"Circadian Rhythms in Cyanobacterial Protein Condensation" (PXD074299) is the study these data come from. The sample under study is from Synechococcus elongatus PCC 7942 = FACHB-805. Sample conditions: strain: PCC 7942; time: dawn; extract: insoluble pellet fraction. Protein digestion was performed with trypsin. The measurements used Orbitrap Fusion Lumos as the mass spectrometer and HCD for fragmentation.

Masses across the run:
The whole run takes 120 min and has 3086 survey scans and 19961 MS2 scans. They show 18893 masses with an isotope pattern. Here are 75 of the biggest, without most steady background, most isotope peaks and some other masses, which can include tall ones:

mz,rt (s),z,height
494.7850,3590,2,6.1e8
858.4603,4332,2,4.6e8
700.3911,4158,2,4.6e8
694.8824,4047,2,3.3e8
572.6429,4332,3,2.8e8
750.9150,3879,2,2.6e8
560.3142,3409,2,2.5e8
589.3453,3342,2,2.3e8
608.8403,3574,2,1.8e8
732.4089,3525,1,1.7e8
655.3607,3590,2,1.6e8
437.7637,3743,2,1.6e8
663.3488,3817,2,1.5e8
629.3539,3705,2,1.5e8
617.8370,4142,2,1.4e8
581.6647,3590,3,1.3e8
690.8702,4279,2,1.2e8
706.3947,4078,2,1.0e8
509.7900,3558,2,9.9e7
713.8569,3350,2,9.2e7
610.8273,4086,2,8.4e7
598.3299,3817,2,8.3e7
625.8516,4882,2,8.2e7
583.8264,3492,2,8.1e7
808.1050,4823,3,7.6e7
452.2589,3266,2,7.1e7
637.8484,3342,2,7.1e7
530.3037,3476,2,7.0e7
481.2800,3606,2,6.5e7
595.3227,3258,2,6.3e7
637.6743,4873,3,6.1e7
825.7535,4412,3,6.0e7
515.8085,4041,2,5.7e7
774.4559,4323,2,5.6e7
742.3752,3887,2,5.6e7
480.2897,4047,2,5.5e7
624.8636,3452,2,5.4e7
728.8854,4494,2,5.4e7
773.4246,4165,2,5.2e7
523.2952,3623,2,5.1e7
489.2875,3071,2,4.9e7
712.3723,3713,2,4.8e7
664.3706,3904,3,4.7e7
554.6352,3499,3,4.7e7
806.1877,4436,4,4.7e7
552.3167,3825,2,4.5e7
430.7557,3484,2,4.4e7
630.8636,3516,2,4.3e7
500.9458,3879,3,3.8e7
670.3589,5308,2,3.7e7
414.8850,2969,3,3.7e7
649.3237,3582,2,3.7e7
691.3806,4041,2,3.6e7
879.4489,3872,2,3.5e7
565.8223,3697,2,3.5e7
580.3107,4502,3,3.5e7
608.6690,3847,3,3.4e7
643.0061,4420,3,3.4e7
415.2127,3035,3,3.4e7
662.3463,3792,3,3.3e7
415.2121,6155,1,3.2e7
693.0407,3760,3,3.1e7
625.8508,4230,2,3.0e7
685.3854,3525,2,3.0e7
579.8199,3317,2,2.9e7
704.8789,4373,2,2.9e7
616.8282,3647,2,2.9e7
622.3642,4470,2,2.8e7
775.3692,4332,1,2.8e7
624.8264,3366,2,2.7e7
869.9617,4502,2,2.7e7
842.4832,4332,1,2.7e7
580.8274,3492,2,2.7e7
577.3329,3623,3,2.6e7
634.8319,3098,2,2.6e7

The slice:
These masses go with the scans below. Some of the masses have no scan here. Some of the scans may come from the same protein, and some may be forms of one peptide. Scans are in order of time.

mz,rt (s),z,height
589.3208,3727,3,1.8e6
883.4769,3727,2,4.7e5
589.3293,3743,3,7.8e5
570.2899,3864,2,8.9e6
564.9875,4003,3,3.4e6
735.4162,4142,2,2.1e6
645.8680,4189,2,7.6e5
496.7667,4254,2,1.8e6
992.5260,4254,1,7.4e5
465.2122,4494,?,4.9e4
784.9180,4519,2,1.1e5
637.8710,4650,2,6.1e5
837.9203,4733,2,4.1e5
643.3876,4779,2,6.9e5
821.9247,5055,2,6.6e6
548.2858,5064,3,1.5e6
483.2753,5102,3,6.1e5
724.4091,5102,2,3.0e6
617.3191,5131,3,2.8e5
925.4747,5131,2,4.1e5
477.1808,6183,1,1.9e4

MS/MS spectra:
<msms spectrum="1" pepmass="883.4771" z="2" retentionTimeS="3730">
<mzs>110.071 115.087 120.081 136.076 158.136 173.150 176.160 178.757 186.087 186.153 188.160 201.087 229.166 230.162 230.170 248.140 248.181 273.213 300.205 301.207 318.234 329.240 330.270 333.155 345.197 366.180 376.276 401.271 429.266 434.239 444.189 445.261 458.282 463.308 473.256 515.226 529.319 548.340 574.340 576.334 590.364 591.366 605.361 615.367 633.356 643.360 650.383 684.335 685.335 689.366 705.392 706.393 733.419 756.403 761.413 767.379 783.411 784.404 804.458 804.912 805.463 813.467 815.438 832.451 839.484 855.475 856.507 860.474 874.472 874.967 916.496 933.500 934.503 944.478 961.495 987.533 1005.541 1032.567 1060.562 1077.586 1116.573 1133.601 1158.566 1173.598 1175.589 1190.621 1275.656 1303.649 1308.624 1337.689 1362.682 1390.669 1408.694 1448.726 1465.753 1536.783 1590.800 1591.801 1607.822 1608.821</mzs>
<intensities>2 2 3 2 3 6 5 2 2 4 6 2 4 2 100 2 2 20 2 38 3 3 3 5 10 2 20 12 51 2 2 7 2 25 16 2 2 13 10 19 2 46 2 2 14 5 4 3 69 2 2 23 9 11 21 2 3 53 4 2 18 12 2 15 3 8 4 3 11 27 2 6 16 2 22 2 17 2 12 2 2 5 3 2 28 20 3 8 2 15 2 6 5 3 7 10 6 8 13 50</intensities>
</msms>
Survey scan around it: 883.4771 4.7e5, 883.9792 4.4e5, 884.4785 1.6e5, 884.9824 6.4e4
Matched peaks: 376.28 = y1 +K(tmt) | 463.31 = y2 +S | 591.37 = y3 +Q | 706.39 = y4 +D | 805.46 = y5 +V | 934.50 = y6 +E | 1005.54 = y7 +A | 1133.60 = y8 +Q | 1190.62 = y9 +G | 1337.69 = y10 +F | 1465.75 = y11 +Q | 301.21 = b1 +(tmt)-A | 429.27 = b2 +Q | 576.33 = b3 +F | 633.36 = b4 +G | 761.41 = b5 +Q | 832.45 = b6 +A | 961.50 = b7 +E | 1060.56 = b8 +V | 1175.59 = b9 +D | 1303.65 = b10 +Q | 1390.67 = b11 +S | 574.34 = y3-NH3 | 689.37 = y4-NH3 | 916.50 = y6-H2O | 987.53 = y7-H2O | 1116.57 = y8-NH3 | 1173.60 = y9-NH3 | 1448.73 = y11-NH3 | 1158.57 = b9-NH3 | 273.21 = a1 | 401.27 = a2 | 548.34 = a3 | 605.36 = a4 | 733.42 = a5 | 804.46 = a6 | 933.50 = a7 | 1032.57 = a8 | 1275.66 = a10 | 1362.68 = a11 | 874.47 = precursor-H2O++ | 874.97 = precursor-NH3++ | 186.09 = internal GQ | 201.09 = internal AE | 333.16 = internal QFG | 120.08 = immonium F | 230.17 = tag ion
Proposed peptide: (tmt)-AQFGQAEVDQSK(tmt), secure
Protein: DUF3747 domain-containing protein (Synpcc7942_1338, Q31NK1)

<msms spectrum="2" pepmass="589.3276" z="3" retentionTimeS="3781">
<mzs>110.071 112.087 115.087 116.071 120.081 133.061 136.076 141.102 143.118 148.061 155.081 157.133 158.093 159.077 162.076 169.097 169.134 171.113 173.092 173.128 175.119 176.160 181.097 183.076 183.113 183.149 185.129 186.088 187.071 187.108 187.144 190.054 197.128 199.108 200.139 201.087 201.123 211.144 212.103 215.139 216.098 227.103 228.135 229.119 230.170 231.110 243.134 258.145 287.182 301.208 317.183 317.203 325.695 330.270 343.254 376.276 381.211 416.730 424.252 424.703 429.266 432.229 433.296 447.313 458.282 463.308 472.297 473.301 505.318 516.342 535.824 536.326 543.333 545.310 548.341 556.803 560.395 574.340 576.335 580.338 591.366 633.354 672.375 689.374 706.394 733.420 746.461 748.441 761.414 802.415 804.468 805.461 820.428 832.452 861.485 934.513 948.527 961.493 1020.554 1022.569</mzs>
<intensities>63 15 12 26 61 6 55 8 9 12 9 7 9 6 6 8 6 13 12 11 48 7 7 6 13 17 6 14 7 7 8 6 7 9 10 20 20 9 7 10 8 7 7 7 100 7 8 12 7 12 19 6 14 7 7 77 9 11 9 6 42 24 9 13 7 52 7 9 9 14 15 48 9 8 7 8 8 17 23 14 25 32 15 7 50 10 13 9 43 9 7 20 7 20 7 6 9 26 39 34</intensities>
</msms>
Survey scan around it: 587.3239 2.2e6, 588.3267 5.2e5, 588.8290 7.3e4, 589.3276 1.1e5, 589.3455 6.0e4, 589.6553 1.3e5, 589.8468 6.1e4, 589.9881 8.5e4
Same neutral mass as scan 1, in a different charge state. Recurring here: that scan's b6, b7, y1, y2, y3, y4, y5 and y6.
Matched peaks: 376.28 = y1 +K(tmt) | 463.31 = y2 +S | 591.37 = y3 +Q | 706.39 = y4 +D | 805.46 = y5 +V | 934.51 = y6 +E | 301.21 = b1 +(tmt)-A | 429.27 = b2 +Q | 576.34 = b3 +F | 633.35 = b4 +G | 761.41 = b5 +Q | 832.45 = b6 +A | 961.49 = b7 +E | 574.34 = y3-NH3 | 287.18 = y3-H2O++ | 689.37 = y4-NH3 | 548.34 = a3 | 733.42 = a5 | 804.47 = a6 | 120.08 = immonium F | 230.17 = tag ion
Proposed peptide: (tmt)-AQFGQAEVDQSK(tmt), probable
Protein: DUF3747 domain-containing protein (Synpcc7942_1338, Q31NK1)

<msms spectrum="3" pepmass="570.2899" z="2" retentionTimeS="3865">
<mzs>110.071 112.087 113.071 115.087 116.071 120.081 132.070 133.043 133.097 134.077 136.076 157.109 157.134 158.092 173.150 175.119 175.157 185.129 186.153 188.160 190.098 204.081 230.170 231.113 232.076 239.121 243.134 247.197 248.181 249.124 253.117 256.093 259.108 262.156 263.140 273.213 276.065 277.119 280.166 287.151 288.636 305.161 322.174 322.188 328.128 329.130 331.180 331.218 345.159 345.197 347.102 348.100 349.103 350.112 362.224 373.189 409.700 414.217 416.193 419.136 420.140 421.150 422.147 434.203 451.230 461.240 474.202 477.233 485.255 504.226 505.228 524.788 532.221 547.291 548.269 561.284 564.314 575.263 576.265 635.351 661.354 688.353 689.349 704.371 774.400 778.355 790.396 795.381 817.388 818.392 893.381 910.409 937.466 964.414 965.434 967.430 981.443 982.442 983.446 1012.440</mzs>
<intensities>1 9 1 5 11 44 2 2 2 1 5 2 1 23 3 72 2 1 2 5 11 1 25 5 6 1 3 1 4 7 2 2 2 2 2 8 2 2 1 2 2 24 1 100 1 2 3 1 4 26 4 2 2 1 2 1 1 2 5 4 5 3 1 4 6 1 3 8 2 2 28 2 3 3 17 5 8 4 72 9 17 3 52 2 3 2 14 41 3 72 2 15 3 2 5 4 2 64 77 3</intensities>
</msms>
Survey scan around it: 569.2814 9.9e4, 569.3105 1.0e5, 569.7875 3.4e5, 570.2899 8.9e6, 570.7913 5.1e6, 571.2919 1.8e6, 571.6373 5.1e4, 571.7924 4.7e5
Matched peaks: 175.12 = y1 +R | 322.19 = y2 +F | 451.23 = y3 +E | 564.31 = y4 +I | 635.35 = y5 +A | 795.38 = y6 +C(cam) | 345.20 = b1 +(tmt)-D | 505.23 = b2 +C(cam) | 576.27 = b3 +A | 689.35 = b4 +I | 818.39 = b5 +E | 157.11 = y1-H2O | 158.09 = y1-NH3 | 305.16 = y2-NH3 | 434.20 = y3-NH3 | 547.29 = y4-NH3 | 778.36 = y6-NH3 | 477.23 = a2 | 548.27 = a3 | 661.35 = a4 | 790.40 = a5 | 561.28 = precursor-H2O++ | 157.13 = internal AI-CO | 185.13 = internal AI | 204.08 = internal C(cam)A-CO | 232.08 = internal C(cam)A | 243.13 = internal IE | 249.12 = internal EF-CO | 259.11 = internal EF-H2O | 277.12 = internal EF | 345.16 = internal C(cam)AI | 461.24 = internal AIEF | 474.20 = internal C(cam)AIE | 112.09 = immonium R-NH3 | 120.08 = immonium F | 133.04 = immonium C(cam) | 230.17 = tag ion
Proposed peptide: (tmt)-DC(cam)AIEFR, secure
Protein: LL-diaminopimelate aminotransferase (dapL, Q31PY6)

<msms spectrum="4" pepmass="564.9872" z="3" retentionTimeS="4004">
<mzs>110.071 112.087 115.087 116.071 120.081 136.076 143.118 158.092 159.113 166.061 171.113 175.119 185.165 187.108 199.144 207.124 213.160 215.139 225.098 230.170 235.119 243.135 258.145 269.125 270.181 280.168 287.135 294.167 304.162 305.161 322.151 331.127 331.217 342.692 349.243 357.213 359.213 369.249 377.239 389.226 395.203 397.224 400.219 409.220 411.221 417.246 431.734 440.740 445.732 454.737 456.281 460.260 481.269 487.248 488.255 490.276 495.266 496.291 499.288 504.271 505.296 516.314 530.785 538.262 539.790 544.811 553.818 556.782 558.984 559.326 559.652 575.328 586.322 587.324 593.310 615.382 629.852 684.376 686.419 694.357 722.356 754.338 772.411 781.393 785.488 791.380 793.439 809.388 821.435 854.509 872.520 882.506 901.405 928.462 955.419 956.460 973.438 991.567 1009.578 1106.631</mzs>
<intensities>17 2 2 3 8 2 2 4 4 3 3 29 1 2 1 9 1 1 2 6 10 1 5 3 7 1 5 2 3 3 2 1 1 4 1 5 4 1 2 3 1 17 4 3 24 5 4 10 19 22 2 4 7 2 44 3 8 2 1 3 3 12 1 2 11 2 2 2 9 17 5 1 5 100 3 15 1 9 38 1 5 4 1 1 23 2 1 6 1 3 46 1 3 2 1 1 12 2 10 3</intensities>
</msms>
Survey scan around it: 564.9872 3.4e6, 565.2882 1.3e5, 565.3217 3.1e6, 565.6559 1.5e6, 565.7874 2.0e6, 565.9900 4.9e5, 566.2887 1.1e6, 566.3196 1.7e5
Matched peaks: 175.12 = y1 +R | 304.16 = y2 +E | 417.25 = y3 +I | 516.31 = y4 +V | 615.38 = y5 +V | 686.42 = y6 +A | 785.49 = y7 +V | 872.52 = y8 +S | 1009.58 = y9 +H | 505.30 = y9++ | 1106.63 = y10 +P | 553.82 = y10++ | 359.21 = b1 +(tmt)-E | 488.26 = b2 +E | 587.32 = b3 +V | 684.38 = b4 +P | 821.44 = b5 +H | 411.22 = b5++ | 454.74 = b6++ +S | 504.27 = b7++ +V | 539.79 = b8++ +A | 158.09 = y1-NH3 | 287.14 = y2-NH3 | 400.22 = y3-NH3 | 499.29 = y4-NH3 | 854.51 = y8-H2O | 991.57 = y9-H2O | 496.29 = y9-H2O++ | 544.81 = y10-H2O++ | 445.73 = b6-H2O++ | 495.27 = b7-H2O++ | 530.79 = b8-H2O++ | 629.85 = b10-H2O++ | 331.22 = a1 | 460.26 = a2 | 793.44 = a5 | 558.98 = precursor-H2O+++ | 143.12 = internal VA-CO | 159.11 = internal SV-CO | 171.11 = internal VA | 185.17 = internal VI-CO | 187.11 = internal SV | 199.14 = internal VV | 207.12 = internal PH-CO | 213.16 = internal VI | 215.14 = internal IE-CO | 225.10 = internal HS | 235.12 = internal PH | 243.14 = internal IE | 258.15 = internal SVA | 270.18 = internal VAV | 322.15 = internal PHS | 357.21 = internal SVAV | 369.25 = internal VAVV | 395.20 = internal HSVA | 110.07 = immonium H | 112.09 = immonium R-NH3 | 230.17 = tag ion | 559.33 = precursor-H2O+++ M+1 | 559.65 = precursor-H2O+++ M+2
Proposed peptide: (tmt)-EEVPHSVAVVIER, secure
Protein: GTPase Era (era, Q31RX7)
Probably mixed in: (tmt)-FSEESFR (2+, m/z 565.79): 409.22 = y3 | 538.26 = y4 | 593.31 = b3 | 722.36 = b4 | 754.34 = y6 | 809.39 = b5 | 956.46 = b6

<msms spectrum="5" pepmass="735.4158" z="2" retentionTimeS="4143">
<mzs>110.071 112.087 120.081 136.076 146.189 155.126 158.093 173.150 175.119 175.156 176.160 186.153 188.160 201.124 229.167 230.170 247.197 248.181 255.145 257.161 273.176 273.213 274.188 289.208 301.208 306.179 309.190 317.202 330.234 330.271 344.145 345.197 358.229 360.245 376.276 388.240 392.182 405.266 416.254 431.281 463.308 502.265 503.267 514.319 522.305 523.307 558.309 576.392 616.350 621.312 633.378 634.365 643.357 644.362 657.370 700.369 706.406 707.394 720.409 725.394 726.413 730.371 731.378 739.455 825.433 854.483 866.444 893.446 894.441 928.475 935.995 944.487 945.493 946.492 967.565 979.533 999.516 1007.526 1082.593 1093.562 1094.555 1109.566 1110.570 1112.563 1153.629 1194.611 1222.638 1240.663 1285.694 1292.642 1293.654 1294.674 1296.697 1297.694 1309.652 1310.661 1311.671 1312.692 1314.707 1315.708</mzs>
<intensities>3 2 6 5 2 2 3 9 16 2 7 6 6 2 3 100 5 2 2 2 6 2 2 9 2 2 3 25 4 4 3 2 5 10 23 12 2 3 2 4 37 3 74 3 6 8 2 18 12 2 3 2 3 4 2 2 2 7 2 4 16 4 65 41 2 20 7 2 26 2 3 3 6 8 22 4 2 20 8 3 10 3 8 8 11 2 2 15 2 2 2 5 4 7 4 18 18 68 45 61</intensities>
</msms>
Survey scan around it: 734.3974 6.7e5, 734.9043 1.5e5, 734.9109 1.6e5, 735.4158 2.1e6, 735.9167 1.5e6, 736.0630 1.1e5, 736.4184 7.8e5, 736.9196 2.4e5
Matched peaks: 376.28 = y1 +K(tmt) | 463.31 = y2 +S | 576.39 = y3 +L | 739.46 = y4 +Y | 854.48 = y5 +D | 967.57 = y6 +I | 1082.59 = y7 +D | 1153.63 = y8 +A | 317.20 = b1 +(tmt)-S | 388.24 = b2 +A | 503.27 = b3 +D | 616.35 = b4 +I | 731.38 = b5 +D | 894.44 = b6 +Y | 1007.53 = b7 +L | 1094.56 = b8 +S | 289.21 = a1 | 360.25 = a2 | 866.44 = a6 | 979.53 = a7 | 726.41 = precursor-H2O++ | 201.12 = internal LS | 344.15 = internal DID | 392.18 = internal IDY | 136.08 = immonium Y | 230.17 = tag ion
Proposed peptide: (tmt)-SADIDYLSK(tmt), secure
Protein: Phycobilisome rod-core linker polypeptide (Synpcc7942_2030, Q31LK9)

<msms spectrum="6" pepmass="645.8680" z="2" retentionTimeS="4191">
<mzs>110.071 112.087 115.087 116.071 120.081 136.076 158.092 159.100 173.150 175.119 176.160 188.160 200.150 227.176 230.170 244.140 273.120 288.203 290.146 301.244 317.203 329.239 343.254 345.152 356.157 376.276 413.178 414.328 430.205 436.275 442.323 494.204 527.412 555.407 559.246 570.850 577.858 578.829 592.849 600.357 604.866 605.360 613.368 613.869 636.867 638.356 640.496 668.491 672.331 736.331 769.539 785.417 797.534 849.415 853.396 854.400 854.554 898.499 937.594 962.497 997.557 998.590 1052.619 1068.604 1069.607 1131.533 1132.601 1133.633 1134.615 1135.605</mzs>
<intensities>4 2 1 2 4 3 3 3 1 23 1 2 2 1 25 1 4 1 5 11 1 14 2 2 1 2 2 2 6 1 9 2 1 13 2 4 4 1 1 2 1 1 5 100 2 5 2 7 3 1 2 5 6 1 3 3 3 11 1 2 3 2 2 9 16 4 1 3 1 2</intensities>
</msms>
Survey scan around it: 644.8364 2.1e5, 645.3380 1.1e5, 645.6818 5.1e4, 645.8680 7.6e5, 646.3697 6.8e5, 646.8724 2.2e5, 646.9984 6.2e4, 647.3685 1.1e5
Matched peaks: 175.12 = y1 +R | 290.15 = y2 +D | 494.20 = y4 +GM(ox) | 736.33 = y6 +IE | 849.42 = y7 +L | 962.50 = y8 +I | 329.24 = b1 +(tmt)-V | 442.32 = b2 +I | 555.41 = b3 +L | 668.49 = b4 +I | 797.53 = b5 +E | 854.55 = b6 +G | 158.09 = y1-NH3 | 273.12 = y2-NH3 | 430.21 = y4-CH4SO | 559.25 = y5-CH4SO | 672.33 = y6-CH4SO | 785.42 = y7-CH4SO | 898.50 = y8-CH4SO | 937.59 = b7-CH4SO | 1052.62 = b8-CH4SO | 301.24 = a1 | 414.33 = a2 | 527.41 = a3 | 640.50 = a4 | 769.54 = a5 | 613.87 = precursor-CH4SO++ | 636.87 = precursor-H2O++ | 112.09 = immonium R-NH3 | 230.17 = tag ion
Proposed peptide: (tmt)-VILIEGM(ox)DR, secure
Protein: Type 2 NADH dehydrogenase (Synpcc7942_0101, Q31S36)

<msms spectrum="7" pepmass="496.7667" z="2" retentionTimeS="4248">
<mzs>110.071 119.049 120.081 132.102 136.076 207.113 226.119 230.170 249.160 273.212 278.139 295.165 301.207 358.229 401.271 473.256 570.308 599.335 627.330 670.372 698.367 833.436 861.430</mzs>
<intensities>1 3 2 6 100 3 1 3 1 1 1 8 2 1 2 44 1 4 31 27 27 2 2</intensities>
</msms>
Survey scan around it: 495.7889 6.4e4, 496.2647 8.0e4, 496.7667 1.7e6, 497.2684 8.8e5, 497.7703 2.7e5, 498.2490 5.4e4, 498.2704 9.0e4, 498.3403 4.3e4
Matched peaks: 132.10 = y1 +L | 295.17 = y2 +Y | 301.21 = b1 +(tmt)-A | 358.23 = b2 +G | 473.26 = b3 +D | 570.31 = b4 +P | 627.33 = b5 +G | 698.37 = b6 +A | 861.43 = b7 +Y | 273.21 = a1 | 599.34 = a5 | 670.37 = a6 | 833.44 = a7 | 226.12 = internal PGA | 136.08 = immonium Y | 230.17 = tag ion
Proposed peptide: (tmt)-AGDPGAYL, secure
Protein: Phycobilisome rod-core linker polypeptide (Synpcc7942_2030, Q31LK9)

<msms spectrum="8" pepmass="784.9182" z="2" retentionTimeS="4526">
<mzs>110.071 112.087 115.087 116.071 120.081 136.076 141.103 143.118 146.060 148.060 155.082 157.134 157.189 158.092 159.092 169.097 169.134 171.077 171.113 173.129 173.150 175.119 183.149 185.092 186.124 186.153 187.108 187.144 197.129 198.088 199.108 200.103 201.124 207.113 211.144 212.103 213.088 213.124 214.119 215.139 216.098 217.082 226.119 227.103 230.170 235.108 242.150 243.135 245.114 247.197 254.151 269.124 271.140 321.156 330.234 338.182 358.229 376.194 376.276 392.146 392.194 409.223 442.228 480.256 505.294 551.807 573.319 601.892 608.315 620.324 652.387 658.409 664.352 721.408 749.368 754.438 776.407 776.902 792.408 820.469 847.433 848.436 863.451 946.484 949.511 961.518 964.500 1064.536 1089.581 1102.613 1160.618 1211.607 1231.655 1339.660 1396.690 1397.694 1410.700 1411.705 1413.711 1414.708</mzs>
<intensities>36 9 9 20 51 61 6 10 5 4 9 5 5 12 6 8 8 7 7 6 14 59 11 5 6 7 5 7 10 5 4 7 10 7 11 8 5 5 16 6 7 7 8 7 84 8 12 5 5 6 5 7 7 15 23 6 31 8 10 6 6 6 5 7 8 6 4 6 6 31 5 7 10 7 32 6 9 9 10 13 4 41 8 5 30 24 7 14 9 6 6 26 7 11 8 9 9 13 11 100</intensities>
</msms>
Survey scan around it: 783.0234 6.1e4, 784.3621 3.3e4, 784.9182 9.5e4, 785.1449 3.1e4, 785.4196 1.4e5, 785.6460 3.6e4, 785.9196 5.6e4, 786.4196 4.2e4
Matched peaks: 175.12 = y1 +R | 338.18 = y2 +Y | 409.22 = y3 +A | 480.26 = y4 +A | 608.32 = y5 +Q | 820.47 = y7 +VI | 949.51 = y8 +E | 1064.54 = y9 +D | 1211.61 = y10 +F | 358.23 = b1 +(tmt)-Q | 505.29 = b2 +F | 620.32 = b3 +D | 749.37 = b4 +E | 848.44 = b5 +V | 961.52 = b6 +I | 1089.58 = b7 +Q | 1160.62 = b8 +A | 1231.66 = b9 +A | 158.09 = y1-NH3 | 321.16 = y2-NH3 | 392.19 = y3-NH3 | 330.23 = a1 | 776.41 = precursor-NH3++ | 200.10 = internal QA | 207.11 = internal AY-CO | 235.11 = internal AY | 242.15 = internal IQ | 271.14 = internal QAA | 392.15 = internal FDE | 112.09 = immonium R-NH3 | 120.08 = immonium F | 136.08 = immonium Y | 230.17 = tag ion | 776.90 = precursor-NH3++ M+1
Proposed peptide: (tmt)-QFDEVIQAAYR, secure
Protein: Phycobilisome rod-core linker polypeptide (Synpcc7942_2030, Q31LK9)

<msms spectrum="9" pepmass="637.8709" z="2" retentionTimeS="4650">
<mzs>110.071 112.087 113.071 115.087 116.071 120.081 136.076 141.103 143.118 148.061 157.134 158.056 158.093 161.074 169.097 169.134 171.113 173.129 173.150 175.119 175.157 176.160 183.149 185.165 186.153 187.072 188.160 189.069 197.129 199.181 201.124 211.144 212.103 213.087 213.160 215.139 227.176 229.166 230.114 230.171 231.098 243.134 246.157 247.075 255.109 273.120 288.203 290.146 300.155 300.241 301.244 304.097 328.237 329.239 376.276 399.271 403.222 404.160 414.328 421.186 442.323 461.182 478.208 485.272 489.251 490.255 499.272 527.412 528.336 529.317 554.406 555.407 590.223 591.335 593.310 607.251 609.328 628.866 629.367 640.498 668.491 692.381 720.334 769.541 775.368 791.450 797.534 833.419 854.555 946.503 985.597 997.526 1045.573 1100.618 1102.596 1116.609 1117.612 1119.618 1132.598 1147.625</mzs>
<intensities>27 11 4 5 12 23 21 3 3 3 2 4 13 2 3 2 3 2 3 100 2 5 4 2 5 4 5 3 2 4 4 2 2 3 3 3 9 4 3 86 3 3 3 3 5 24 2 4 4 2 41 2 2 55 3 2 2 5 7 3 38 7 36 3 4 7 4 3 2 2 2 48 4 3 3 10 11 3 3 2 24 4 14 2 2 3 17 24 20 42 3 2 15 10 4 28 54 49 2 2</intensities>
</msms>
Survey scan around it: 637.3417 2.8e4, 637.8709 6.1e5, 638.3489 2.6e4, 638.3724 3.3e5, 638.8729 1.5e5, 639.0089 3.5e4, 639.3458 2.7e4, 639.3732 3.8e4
Relative to scan 6, the neutral mass is about 15.99 Da lighter. Recurring here: scan 6's b1, b2, b3, b4, b5, b6, y1 and y2. Moved by the same mass: scan 6's y4 to 478.21, y6 to 720.33, y7 to 833.42, y8 to 946.50.
Matched peaks: 175.12 = y1 +R | 290.15 = y2 +D | 421.19 = y3 +M | 478.21 = y4 +G | 607.25 = y5 +E | 720.33 = y6 +I | 833.42 = y7 +L | 946.50 = y8 +I | 329.24 = b1 +(tmt)-V | 442.32 = b2 +I | 555.41 = b3 +L | 668.49 = b4 +I | 797.53 = b5 +E | 854.56 = b6 +G | 985.60 = b7 +M | 1100.62 = b8 +D | 158.09 = y1-NH3 | 273.12 = y2-NH3 | 404.16 = y3-NH3 | 461.18 = y4-NH3 | 231.10 = y4-NH3++ | 590.22 = y5-NH3 | 301.24 = a1 | 414.33 = a2 | 527.41 = a3 | 640.50 = a4 | 769.54 = a5 | 628.87 = precursor-H2O++ | 161.07 = internal GM-CO | 187.07 = internal EG | 189.07 = internal GM | 199.18 = internal IL-CO | 215.14 = internal IE-CO | 227.18 = internal IL | 243.13 = internal IE | 247.08 = internal MD | 300.16 = internal IEG | 304.10 = internal GMD | 112.09 = immonium R-NH3 | 230.17 = tag ion | 629.37 = precursor-H2O++ M+1
Proposed peptide: (tmt)-VILIEGMDR, secure
Protein: Type 2 NADH dehydrogenase (Synpcc7942_0101, Q31S36)

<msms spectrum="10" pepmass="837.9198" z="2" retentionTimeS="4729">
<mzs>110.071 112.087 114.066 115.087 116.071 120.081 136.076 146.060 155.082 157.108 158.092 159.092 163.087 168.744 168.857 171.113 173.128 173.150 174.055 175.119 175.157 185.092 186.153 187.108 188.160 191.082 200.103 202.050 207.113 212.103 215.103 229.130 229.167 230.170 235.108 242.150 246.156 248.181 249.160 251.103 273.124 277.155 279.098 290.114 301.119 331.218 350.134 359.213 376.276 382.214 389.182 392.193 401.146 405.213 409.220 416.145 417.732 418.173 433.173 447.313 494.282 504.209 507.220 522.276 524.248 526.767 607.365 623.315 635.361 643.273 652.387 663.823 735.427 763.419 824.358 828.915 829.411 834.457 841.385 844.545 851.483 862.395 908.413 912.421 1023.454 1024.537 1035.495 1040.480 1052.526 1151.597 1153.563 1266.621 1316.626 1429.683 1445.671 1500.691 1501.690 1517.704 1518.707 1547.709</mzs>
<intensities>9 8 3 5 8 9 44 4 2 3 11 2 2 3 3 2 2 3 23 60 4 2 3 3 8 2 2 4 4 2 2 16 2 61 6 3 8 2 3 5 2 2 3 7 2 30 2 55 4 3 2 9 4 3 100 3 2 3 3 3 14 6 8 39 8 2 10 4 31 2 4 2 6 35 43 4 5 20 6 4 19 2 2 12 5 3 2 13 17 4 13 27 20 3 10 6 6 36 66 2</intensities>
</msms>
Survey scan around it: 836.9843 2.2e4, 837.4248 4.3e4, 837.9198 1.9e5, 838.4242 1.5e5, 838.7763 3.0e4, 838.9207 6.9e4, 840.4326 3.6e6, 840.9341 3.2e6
Matched peaks: 175.12 = y1 +R | 246.16 = y2 +A | 409.22 = y3 +Y | 524.25 = y4 +D | 623.32 = y5 +V | 841.39 = y6 +W(diox) | 912.42 = y7 +A | 1040.48 = y8 +Q | 1153.56 = y9 +L | 1316.63 = y10 +Y | 359.21 = b1 +(tmt)-E | 522.28 = b2 +Y | 635.36 = b3 +L | 763.42 = b4 +Q | 834.46 = b5 +A | 1052.53 = b6 +W(diox) | 1151.60 = b7 +V | 1266.62 = b8 +D | 1429.68 = b9 +Y | 157.11 = y1-H2O | 158.09 = y1-NH3 | 229.13 = y2-NH3 | 392.19 = y3-NH3 | 507.22 = y4-NH3 | 824.36 = y6-NH3 | 1023.45 = y8-NH3 | 1035.50 = b6-NH3 | 331.22 = a1 | 494.28 = a2 | 607.37 = a3 | 735.43 = a4 | 1024.54 = a6 | 828.92 = precursor-H2O++ | 829.41 = precursor-NH3++ | 187.11 = internal VD-CO | 200.10 = internal QA | 207.11 = internal YA-CO | 215.10 = internal VD | 235.11 = internal YA | 242.15 = internal LQ | 249.16 = internal YL-CO | 251.10 = internal DY-CO | 277.16 = internal YL | 279.10 = internal DY | 290.11 = internal AW(diox) | 350.13 = internal DYA | 389.18 = internal AW(diox)V | 405.21 = internal YLQ | 418.17 = internal QAW(diox) | 433.17 = internal W(diox)VD | 504.21 = internal AW(diox)VD | 112.09 = immonium R-NH3 | 136.08 = immonium Y | 159.09 = immonium W | 230.17 = tag ion
Proposed peptide: (tmt)-EYLQAW(diox)VDYAR, probable
Protein: LL-diaminopimelate aminotransferase (dapL, Q31PY6)

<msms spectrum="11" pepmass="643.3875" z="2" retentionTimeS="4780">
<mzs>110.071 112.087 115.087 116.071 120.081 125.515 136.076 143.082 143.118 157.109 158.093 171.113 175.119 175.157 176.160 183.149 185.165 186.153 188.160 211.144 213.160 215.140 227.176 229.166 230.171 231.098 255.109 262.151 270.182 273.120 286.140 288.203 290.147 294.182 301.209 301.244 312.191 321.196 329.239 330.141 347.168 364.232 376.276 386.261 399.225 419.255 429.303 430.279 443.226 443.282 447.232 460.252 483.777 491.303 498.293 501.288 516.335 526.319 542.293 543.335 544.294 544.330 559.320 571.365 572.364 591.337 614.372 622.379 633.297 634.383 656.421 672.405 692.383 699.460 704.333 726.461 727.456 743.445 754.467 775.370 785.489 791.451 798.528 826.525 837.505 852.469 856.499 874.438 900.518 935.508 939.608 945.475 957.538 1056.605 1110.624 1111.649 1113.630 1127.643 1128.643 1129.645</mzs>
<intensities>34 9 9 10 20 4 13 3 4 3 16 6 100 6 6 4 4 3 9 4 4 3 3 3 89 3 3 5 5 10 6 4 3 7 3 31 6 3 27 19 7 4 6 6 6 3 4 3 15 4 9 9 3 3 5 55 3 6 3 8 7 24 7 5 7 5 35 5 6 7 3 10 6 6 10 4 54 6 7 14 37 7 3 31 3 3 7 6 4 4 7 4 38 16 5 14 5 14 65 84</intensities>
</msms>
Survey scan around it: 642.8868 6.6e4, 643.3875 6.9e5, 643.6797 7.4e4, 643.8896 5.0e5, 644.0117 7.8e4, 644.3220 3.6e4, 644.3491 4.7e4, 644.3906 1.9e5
Matched peaks: 175.12 = y1 +R | 290.15 = y2 +D | 347.17 = y3 +G | 460.25 = y4 +L | 559.32 = y5 +V | 672.41 = y6 +L | 785.49 = y7 +I | 900.52 = y8 +D | 957.54 = y9 +G | 329.24 = b1 +(tmt)-V | 386.26 = b2 +G | 501.29 = b3 +D | 614.37 = b4 +I | 727.46 = b5 +L | 826.53 = b6 +V | 939.61 = b7 +L | 1111.65 = b9 +GD | 157.11 = y1-H2O | 158.09 = y1-NH3 | 273.12 = y2-NH3 | 330.14 = y3-NH3 | 443.23 = y4-NH3 | 542.29 = y5-NH3 | 301.24 = a1 | 699.46 = a5 | 798.53 = a6 | 634.38 = precursor-H2O++ | 143.12 = internal LG-CO | 171.11 = internal LG | 185.17 = internal LV-CO | 213.16 = internal LV | 227.18 = internal IL | 270.18 = internal VLG | 286.14 = internal GDI | 399.23 = internal GDIL | 112.09 = immonium R-NH3 | 230.17 = tag ion
Proposed peptide: (tmt)-VGDILVLGDR, secure
Protein: RNA-binding S4 (Synpcc7942_1503, Q31N36)

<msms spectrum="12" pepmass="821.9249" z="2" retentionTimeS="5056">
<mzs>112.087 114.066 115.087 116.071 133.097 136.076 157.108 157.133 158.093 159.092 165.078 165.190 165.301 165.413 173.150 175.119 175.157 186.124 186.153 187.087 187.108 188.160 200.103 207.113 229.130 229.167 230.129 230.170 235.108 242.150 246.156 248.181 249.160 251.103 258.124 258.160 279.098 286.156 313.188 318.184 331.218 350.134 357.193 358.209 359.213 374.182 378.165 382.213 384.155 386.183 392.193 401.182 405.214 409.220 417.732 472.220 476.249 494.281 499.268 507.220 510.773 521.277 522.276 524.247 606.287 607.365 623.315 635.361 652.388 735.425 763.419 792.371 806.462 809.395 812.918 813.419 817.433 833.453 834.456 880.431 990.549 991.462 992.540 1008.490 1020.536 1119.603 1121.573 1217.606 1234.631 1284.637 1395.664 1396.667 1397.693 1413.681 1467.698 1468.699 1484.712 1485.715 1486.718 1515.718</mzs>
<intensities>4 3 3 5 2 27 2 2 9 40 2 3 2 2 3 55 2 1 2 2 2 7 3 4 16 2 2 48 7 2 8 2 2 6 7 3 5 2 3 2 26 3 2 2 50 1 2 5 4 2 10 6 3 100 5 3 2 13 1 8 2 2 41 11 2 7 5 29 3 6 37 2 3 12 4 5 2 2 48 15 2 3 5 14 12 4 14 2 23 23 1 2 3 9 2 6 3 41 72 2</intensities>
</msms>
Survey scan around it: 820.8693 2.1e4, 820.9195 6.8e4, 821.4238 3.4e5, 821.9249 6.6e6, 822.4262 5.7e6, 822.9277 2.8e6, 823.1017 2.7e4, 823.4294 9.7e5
Compared with scan 10, this peptide measures about 31.99 Da lighter. Shared peaks include scan 10's b3, b4, b5, y1, y2, y3, y4 and y5. Moved by the same mass: that scan's b6 to 1020.54, b7 to 1119.60, b8 to 1234.63, b9 to 1397.69, y6 to 809.40.
Matched peaks: 175.12 = y1 +R | 246.16 = y2 +A | 409.22 = y3 +Y | 524.25 = y4 +D | 623.32 = y5 +V | 809.40 = y6 +W | 880.43 = y7 +A | 1008.49 = y8 +Q | 1121.57 = y9 +L | 1284.64 = y10 +Y | 359.21 = b1 +(tmt)-E | 522.28 = b2 +Y | 635.36 = b3 +L | 763.42 = b4 +Q | 834.46 = b5 +A | 1020.54 = b6 +W | 1119.60 = b7 +V | 1234.63 = b8 +D | 1397.69 = b9 +Y | 157.11 = y1-H2O | 158.09 = y1-NH3 | 229.13 = y2-NH3 | 392.19 = y3-NH3 | 507.22 = y4-NH3 | 606.29 = y5-NH3 | 792.37 = y6-NH3 | 991.46 = y8-NH3 | 817.43 = b5-NH3 | 1217.61 = b8-NH3 | 331.22 = a1 | 494.28 = a2 | 607.37 = a3 | 735.43 = a4 | 806.46 = a5 | 992.54 = a6 | 812.92 = precursor-H2O++ | 813.42 = precursor-NH3++ | 200.10 = internal QA | 207.11 = internal YA-CO | 230.13 = internal AW-CO | 235.11 = internal YA | 242.15 = internal LQ | 251.10 = internal DY-CO | 258.12 = internal AW | 258.16 = internal WV-CO | 279.10 = internal DY | 286.16 = internal WV | 313.19 = internal LQA | 350.13 = internal DYA | 357.19 = internal AWV | 378.17 = internal VDY | 386.18 = internal QAW | 401.18 = internal WVD | 405.21 = internal YLQ | 472.22 = internal AWVD | 476.25 = internal YLQA | 499.27 = internal LQAW | 112.09 = immonium R-NH3 | 136.08 = immonium Y | 159.09 = immonium W | 230.17 = tag ion
Proposed peptide: (tmt)-EYLQAWVDYAR, secure
Protein: LL-diaminopimelate aminotransferase (dapL, Q31PY6)

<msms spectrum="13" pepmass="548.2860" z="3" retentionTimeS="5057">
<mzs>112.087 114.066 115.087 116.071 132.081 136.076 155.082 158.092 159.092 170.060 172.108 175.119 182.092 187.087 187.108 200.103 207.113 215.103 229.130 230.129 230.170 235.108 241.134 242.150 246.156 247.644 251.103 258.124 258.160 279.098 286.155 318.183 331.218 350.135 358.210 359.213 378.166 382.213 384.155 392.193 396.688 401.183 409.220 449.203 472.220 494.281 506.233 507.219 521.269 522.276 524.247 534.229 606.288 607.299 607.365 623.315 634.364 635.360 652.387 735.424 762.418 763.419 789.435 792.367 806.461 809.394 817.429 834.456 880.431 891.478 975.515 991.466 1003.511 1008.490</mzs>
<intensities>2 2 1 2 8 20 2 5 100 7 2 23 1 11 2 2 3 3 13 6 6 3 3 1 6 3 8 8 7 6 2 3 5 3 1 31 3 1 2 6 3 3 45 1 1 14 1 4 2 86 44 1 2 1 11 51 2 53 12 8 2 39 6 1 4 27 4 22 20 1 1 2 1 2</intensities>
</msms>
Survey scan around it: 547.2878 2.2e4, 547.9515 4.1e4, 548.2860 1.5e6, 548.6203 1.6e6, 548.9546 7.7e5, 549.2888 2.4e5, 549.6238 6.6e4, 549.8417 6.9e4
Same neutral mass as scan 12, in a different charge state and at about the same time. The peaks in common include scan 12's y1, y2, y3, y4, y5, y6, y7 and y8.
Matched peaks: 175.12 = y1 +R | 246.16 = y2 +A | 409.22 = y3 +Y | 524.25 = y4 +D | 623.32 = y5 +V | 809.39 = y6 +W | 880.43 = y7 +A | 1008.49 = y8 +Q | 359.21 = b1 +(tmt)-E | 522.28 = b2 +Y | 635.36 = b3 +L | 763.42 = b4 +Q | 834.46 = b5 +A | 158.09 = y1-NH3 | 229.13 = y2-NH3 | 392.19 = y3-NH3 | 506.23 = y4-H2O | 507.22 = y4-NH3 | 606.29 = y5-NH3 | 792.37 = y6-NH3 | 396.69 = y6-NH3++ | 991.47 = y8-NH3 | 817.43 = b5-NH3 | 1003.51 = b6-NH3 | 331.22 = a1 | 494.28 = a2 | 607.37 = a3 | 735.42 = a4 | 806.46 = a5 | 172.11 = internal QA-CO | 187.11 = internal VD-CO | 200.10 = internal QA | 207.11 = internal YA-CO | 215.10 = internal VD | 230.13 = internal AW-CO | 235.11 = internal YA | 242.15 = internal LQ | 251.10 = internal DY-CO | 258.12 = internal AW | 258.16 = internal WV-CO | 279.10 = internal DY | 286.16 = internal WV | 350.14 = internal DYA | 378.17 = internal VDY | 401.18 = internal WVD | 449.20 = internal VDYA | 472.22 = internal AWVD | 112.09 = immonium R-NH3 | 136.08 = immonium Y | 159.09 = immonium W | 230.17 = tag ion | 607.30 = y5-NH3 M+1
Proposed peptide: (tmt)-EYLQAWVDYAR, secure
Protein: LL-diaminopimelate aminotransferase (dapL, Q31PY6)

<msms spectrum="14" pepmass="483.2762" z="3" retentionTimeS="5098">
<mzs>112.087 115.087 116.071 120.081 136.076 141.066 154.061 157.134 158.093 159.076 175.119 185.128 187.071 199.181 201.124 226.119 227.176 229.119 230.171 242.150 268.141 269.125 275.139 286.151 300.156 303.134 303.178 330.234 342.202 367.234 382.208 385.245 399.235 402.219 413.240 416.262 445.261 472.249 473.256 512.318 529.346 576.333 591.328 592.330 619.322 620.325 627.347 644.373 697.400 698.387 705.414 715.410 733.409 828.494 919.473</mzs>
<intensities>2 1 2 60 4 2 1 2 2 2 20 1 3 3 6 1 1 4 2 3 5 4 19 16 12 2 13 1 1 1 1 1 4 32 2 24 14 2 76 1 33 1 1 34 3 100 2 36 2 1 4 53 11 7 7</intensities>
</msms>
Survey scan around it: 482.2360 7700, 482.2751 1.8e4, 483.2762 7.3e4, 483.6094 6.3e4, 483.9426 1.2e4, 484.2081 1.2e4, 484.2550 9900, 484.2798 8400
Matched peaks: 175.12 = y1 +R | 303.18 = y2 +Q | 416.26 = y3 +I | 529.35 = y4 +L | 644.37 = y5 +D | 715.41 = y6 +A | 828.49 = y7 +I | 402.22 = b2 +(tmt)-GD | 473.26 = b3 +A | 620.33 = b4 +F | 733.41 = b5 +I | 919.47 = b7 +AD | 158.09 = y1-NH3 | 286.15 = y2-NH3 | 399.24 = y3-NH3 | 512.32 = y4-NH3 | 627.35 = y5-NH3 | 697.40 = y6-H2O | 698.39 = y6-NH3 | 445.26 = a3 | 592.33 = a4 | 705.41 = a5 | 157.13 = internal IA-CO | 159.08 = internal DA-CO | 185.13 = internal IA | 187.07 = internal DA | 199.18 = internal LI-CO | 201.12 = internal DL-CO | 227.18 = internal LI | 229.12 = internal DL | 242.15 = internal IQ | 300.16 = internal IAD | 342.20 = internal DLI | 413.24 = internal IADL | 112.09 = immonium R-NH3 | 120.08 = immonium F | 230.17 = tag ion
Proposed peptide: (tmt)-GDAFIADLIQR, secure
Protein: GTPase Era (era, Q31RX7)

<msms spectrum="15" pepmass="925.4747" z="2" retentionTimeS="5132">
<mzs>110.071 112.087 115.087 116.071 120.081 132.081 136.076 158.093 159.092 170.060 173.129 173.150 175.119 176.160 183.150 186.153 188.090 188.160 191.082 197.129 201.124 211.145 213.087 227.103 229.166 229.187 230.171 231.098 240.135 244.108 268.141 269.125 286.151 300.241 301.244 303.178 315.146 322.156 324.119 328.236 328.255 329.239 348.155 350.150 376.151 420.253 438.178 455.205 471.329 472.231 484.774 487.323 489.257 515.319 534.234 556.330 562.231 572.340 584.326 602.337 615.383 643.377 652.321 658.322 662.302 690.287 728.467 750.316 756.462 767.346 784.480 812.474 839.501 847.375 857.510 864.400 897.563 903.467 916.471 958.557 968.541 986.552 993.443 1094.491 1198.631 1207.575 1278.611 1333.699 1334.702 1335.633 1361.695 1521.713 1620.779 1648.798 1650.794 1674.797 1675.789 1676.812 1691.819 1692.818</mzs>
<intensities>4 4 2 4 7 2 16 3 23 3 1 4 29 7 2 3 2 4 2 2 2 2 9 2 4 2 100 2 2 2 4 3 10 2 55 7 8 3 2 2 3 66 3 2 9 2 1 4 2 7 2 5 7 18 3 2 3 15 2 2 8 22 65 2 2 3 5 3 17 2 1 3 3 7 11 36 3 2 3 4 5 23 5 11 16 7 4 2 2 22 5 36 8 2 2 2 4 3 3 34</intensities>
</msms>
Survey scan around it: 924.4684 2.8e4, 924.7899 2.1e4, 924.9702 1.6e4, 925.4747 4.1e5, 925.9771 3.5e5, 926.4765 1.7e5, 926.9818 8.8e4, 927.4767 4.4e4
Matched peaks: 175.12 = y1 +R | 303.18 = y2 +Q | 489.26 = y3 +W | 652.32 = y4 +Y | 767.35 = y5 +D | 864.40 = y6 +P | 993.44 = y7 +E | 1094.49 = y8 +T | 1207.58 = y9 +L | 1278.61 = y10 +A | 1335.63 = y11 +G | 1521.71 = y12 +W | 329.24 = b1 +(tmt)-V | 515.32 = b2 +W | 572.34 = b3 +G | 643.38 = b4 +A | 756.46 = b5 +L | 857.51 = b6 +T | 986.55 = b7 +E | 1198.63 = b9 +PD | 1361.70 = b10 +Y | 158.09 = y1-NH3 | 286.15 = y2-NH3 | 472.23 = y3-NH3 | 750.32 = y5-NH3 | 847.38 = y6-NH3 | 839.50 = b6-H2O | 968.54 = b7-H2O | 301.24 = a1 | 487.32 = a2 | 615.38 = a4 | 728.47 = a5 | 958.56 = a7 | 1333.70 = a10 | 916.47 = precursor-H2O++ | 213.09 = internal PD | 227.10 = internal EP | 231.10 = internal TE | 244.11 = internal WG | 315.15 = internal WQ | 322.16 = internal YW-CO | 350.15 = internal YW | 376.15 = internal PDY | 562.23 = internal PDYW | 690.29 = internal PDYWQ | 112.09 = immonium R-NH3 | 136.08 = immonium Y | 159.09 = immonium W | 230.17 = tag ion | 1334.70 = a10 M+1
Proposed peptide: (tmt)-VWGALTEPDYWQR, secure
Protein: UDP-glucose:tetrahydrobiopterin glucosyltransferase (Synpcc7942_1918, Q31LX1)

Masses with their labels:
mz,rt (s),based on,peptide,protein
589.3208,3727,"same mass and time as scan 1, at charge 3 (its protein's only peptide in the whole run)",(tmt)-AQFGQAEVDQSK(tmt),DUF3747 domain-containing protein (Q31NK1) (rests on one peptide)
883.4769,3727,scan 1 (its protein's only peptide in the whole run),(tmt)-AQFGQAEVDQSK(tmt),DUF3747 domain-containing protein (Q31NK1) (rests on one peptide)
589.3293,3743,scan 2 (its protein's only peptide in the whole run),(tmt)-AQFGQAEVDQSK(tmt),DUF3747 domain-containing protein (Q31NK1) (rests on one peptide)
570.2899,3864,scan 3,(tmt)-DC(cam)AIEFR,dapL
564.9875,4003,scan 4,(tmt)-EEVPHSVAVVIER,era
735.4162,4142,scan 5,(tmt)-SADIDYLSK(tmt),Phycobilisome rod-core linker polypeptide (Q31LK9)
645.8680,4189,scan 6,(tmt)-VILIEGM(ox)DR,Type 2 NADH dehydrogenase (Q31S36)
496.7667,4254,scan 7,(tmt)-AGDPGAYL,Phycobilisome rod-core linker polypeptide (Q31LK9)
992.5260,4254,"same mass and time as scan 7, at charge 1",(tmt)-AGDPGAYL,Phycobilisome rod-core linker polypeptide (Q31LK9)
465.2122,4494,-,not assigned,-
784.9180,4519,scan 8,(tmt)-QFDEVIQAAYR,Phycobilisome rod-core linker polypeptide (Q31LK9)
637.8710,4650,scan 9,(tmt)-VILIEGMDR,Type 2 NADH dehydrogenase (Q31S36)
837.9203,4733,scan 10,(tmt)-EYLQAW(diox)VDYAR,dapL
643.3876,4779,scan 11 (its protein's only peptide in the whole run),(tmt)-VGDILVLGDR,RNA-binding S4 (Q31N36) (rests on one peptide)
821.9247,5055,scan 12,(tmt)-EYLQAWVDYAR,dapL
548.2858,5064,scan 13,(tmt)-EYLQAWVDYAR,dapL
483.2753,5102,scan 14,(tmt)-GDAFIADLIQR,era
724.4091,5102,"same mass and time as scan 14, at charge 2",(tmt)-GDAFIADLIQR,era
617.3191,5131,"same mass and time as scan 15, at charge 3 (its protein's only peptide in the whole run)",(tmt)-VWGALTEPDYWQR,UDP-glucose:tetrahydrobiopterin glucosyltransferase (Q31LX1) (rests on one peptide)
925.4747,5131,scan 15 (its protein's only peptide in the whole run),(tmt)-VWGALTEPDYWQR,UDP-glucose:tetrahydrobiopterin glucosyltransferase (Q31LX1) (rests on one peptide)
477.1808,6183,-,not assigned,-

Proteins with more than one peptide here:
- Scans 3, 10, 12 and 13: 2 peptides of LL-diaminopimelate aminotransferase (dapL, Q31PY6). These scans cover residues 196-206 and 239-245 of its 411 residues.
- Scans 4 and 14: 2 peptides of GTPase Era (era, Q31RX7). These scans cover residues 113-123 and 218-230 of its 311 residues.
- Scans 5, 7 and 8: 3 peptides of Phycobilisome rod-core linker polypeptide (Synpcc7942_2030, Q31LK9). These scans cover residues 41-51, 213-220 and 236-244 of its 250 residues.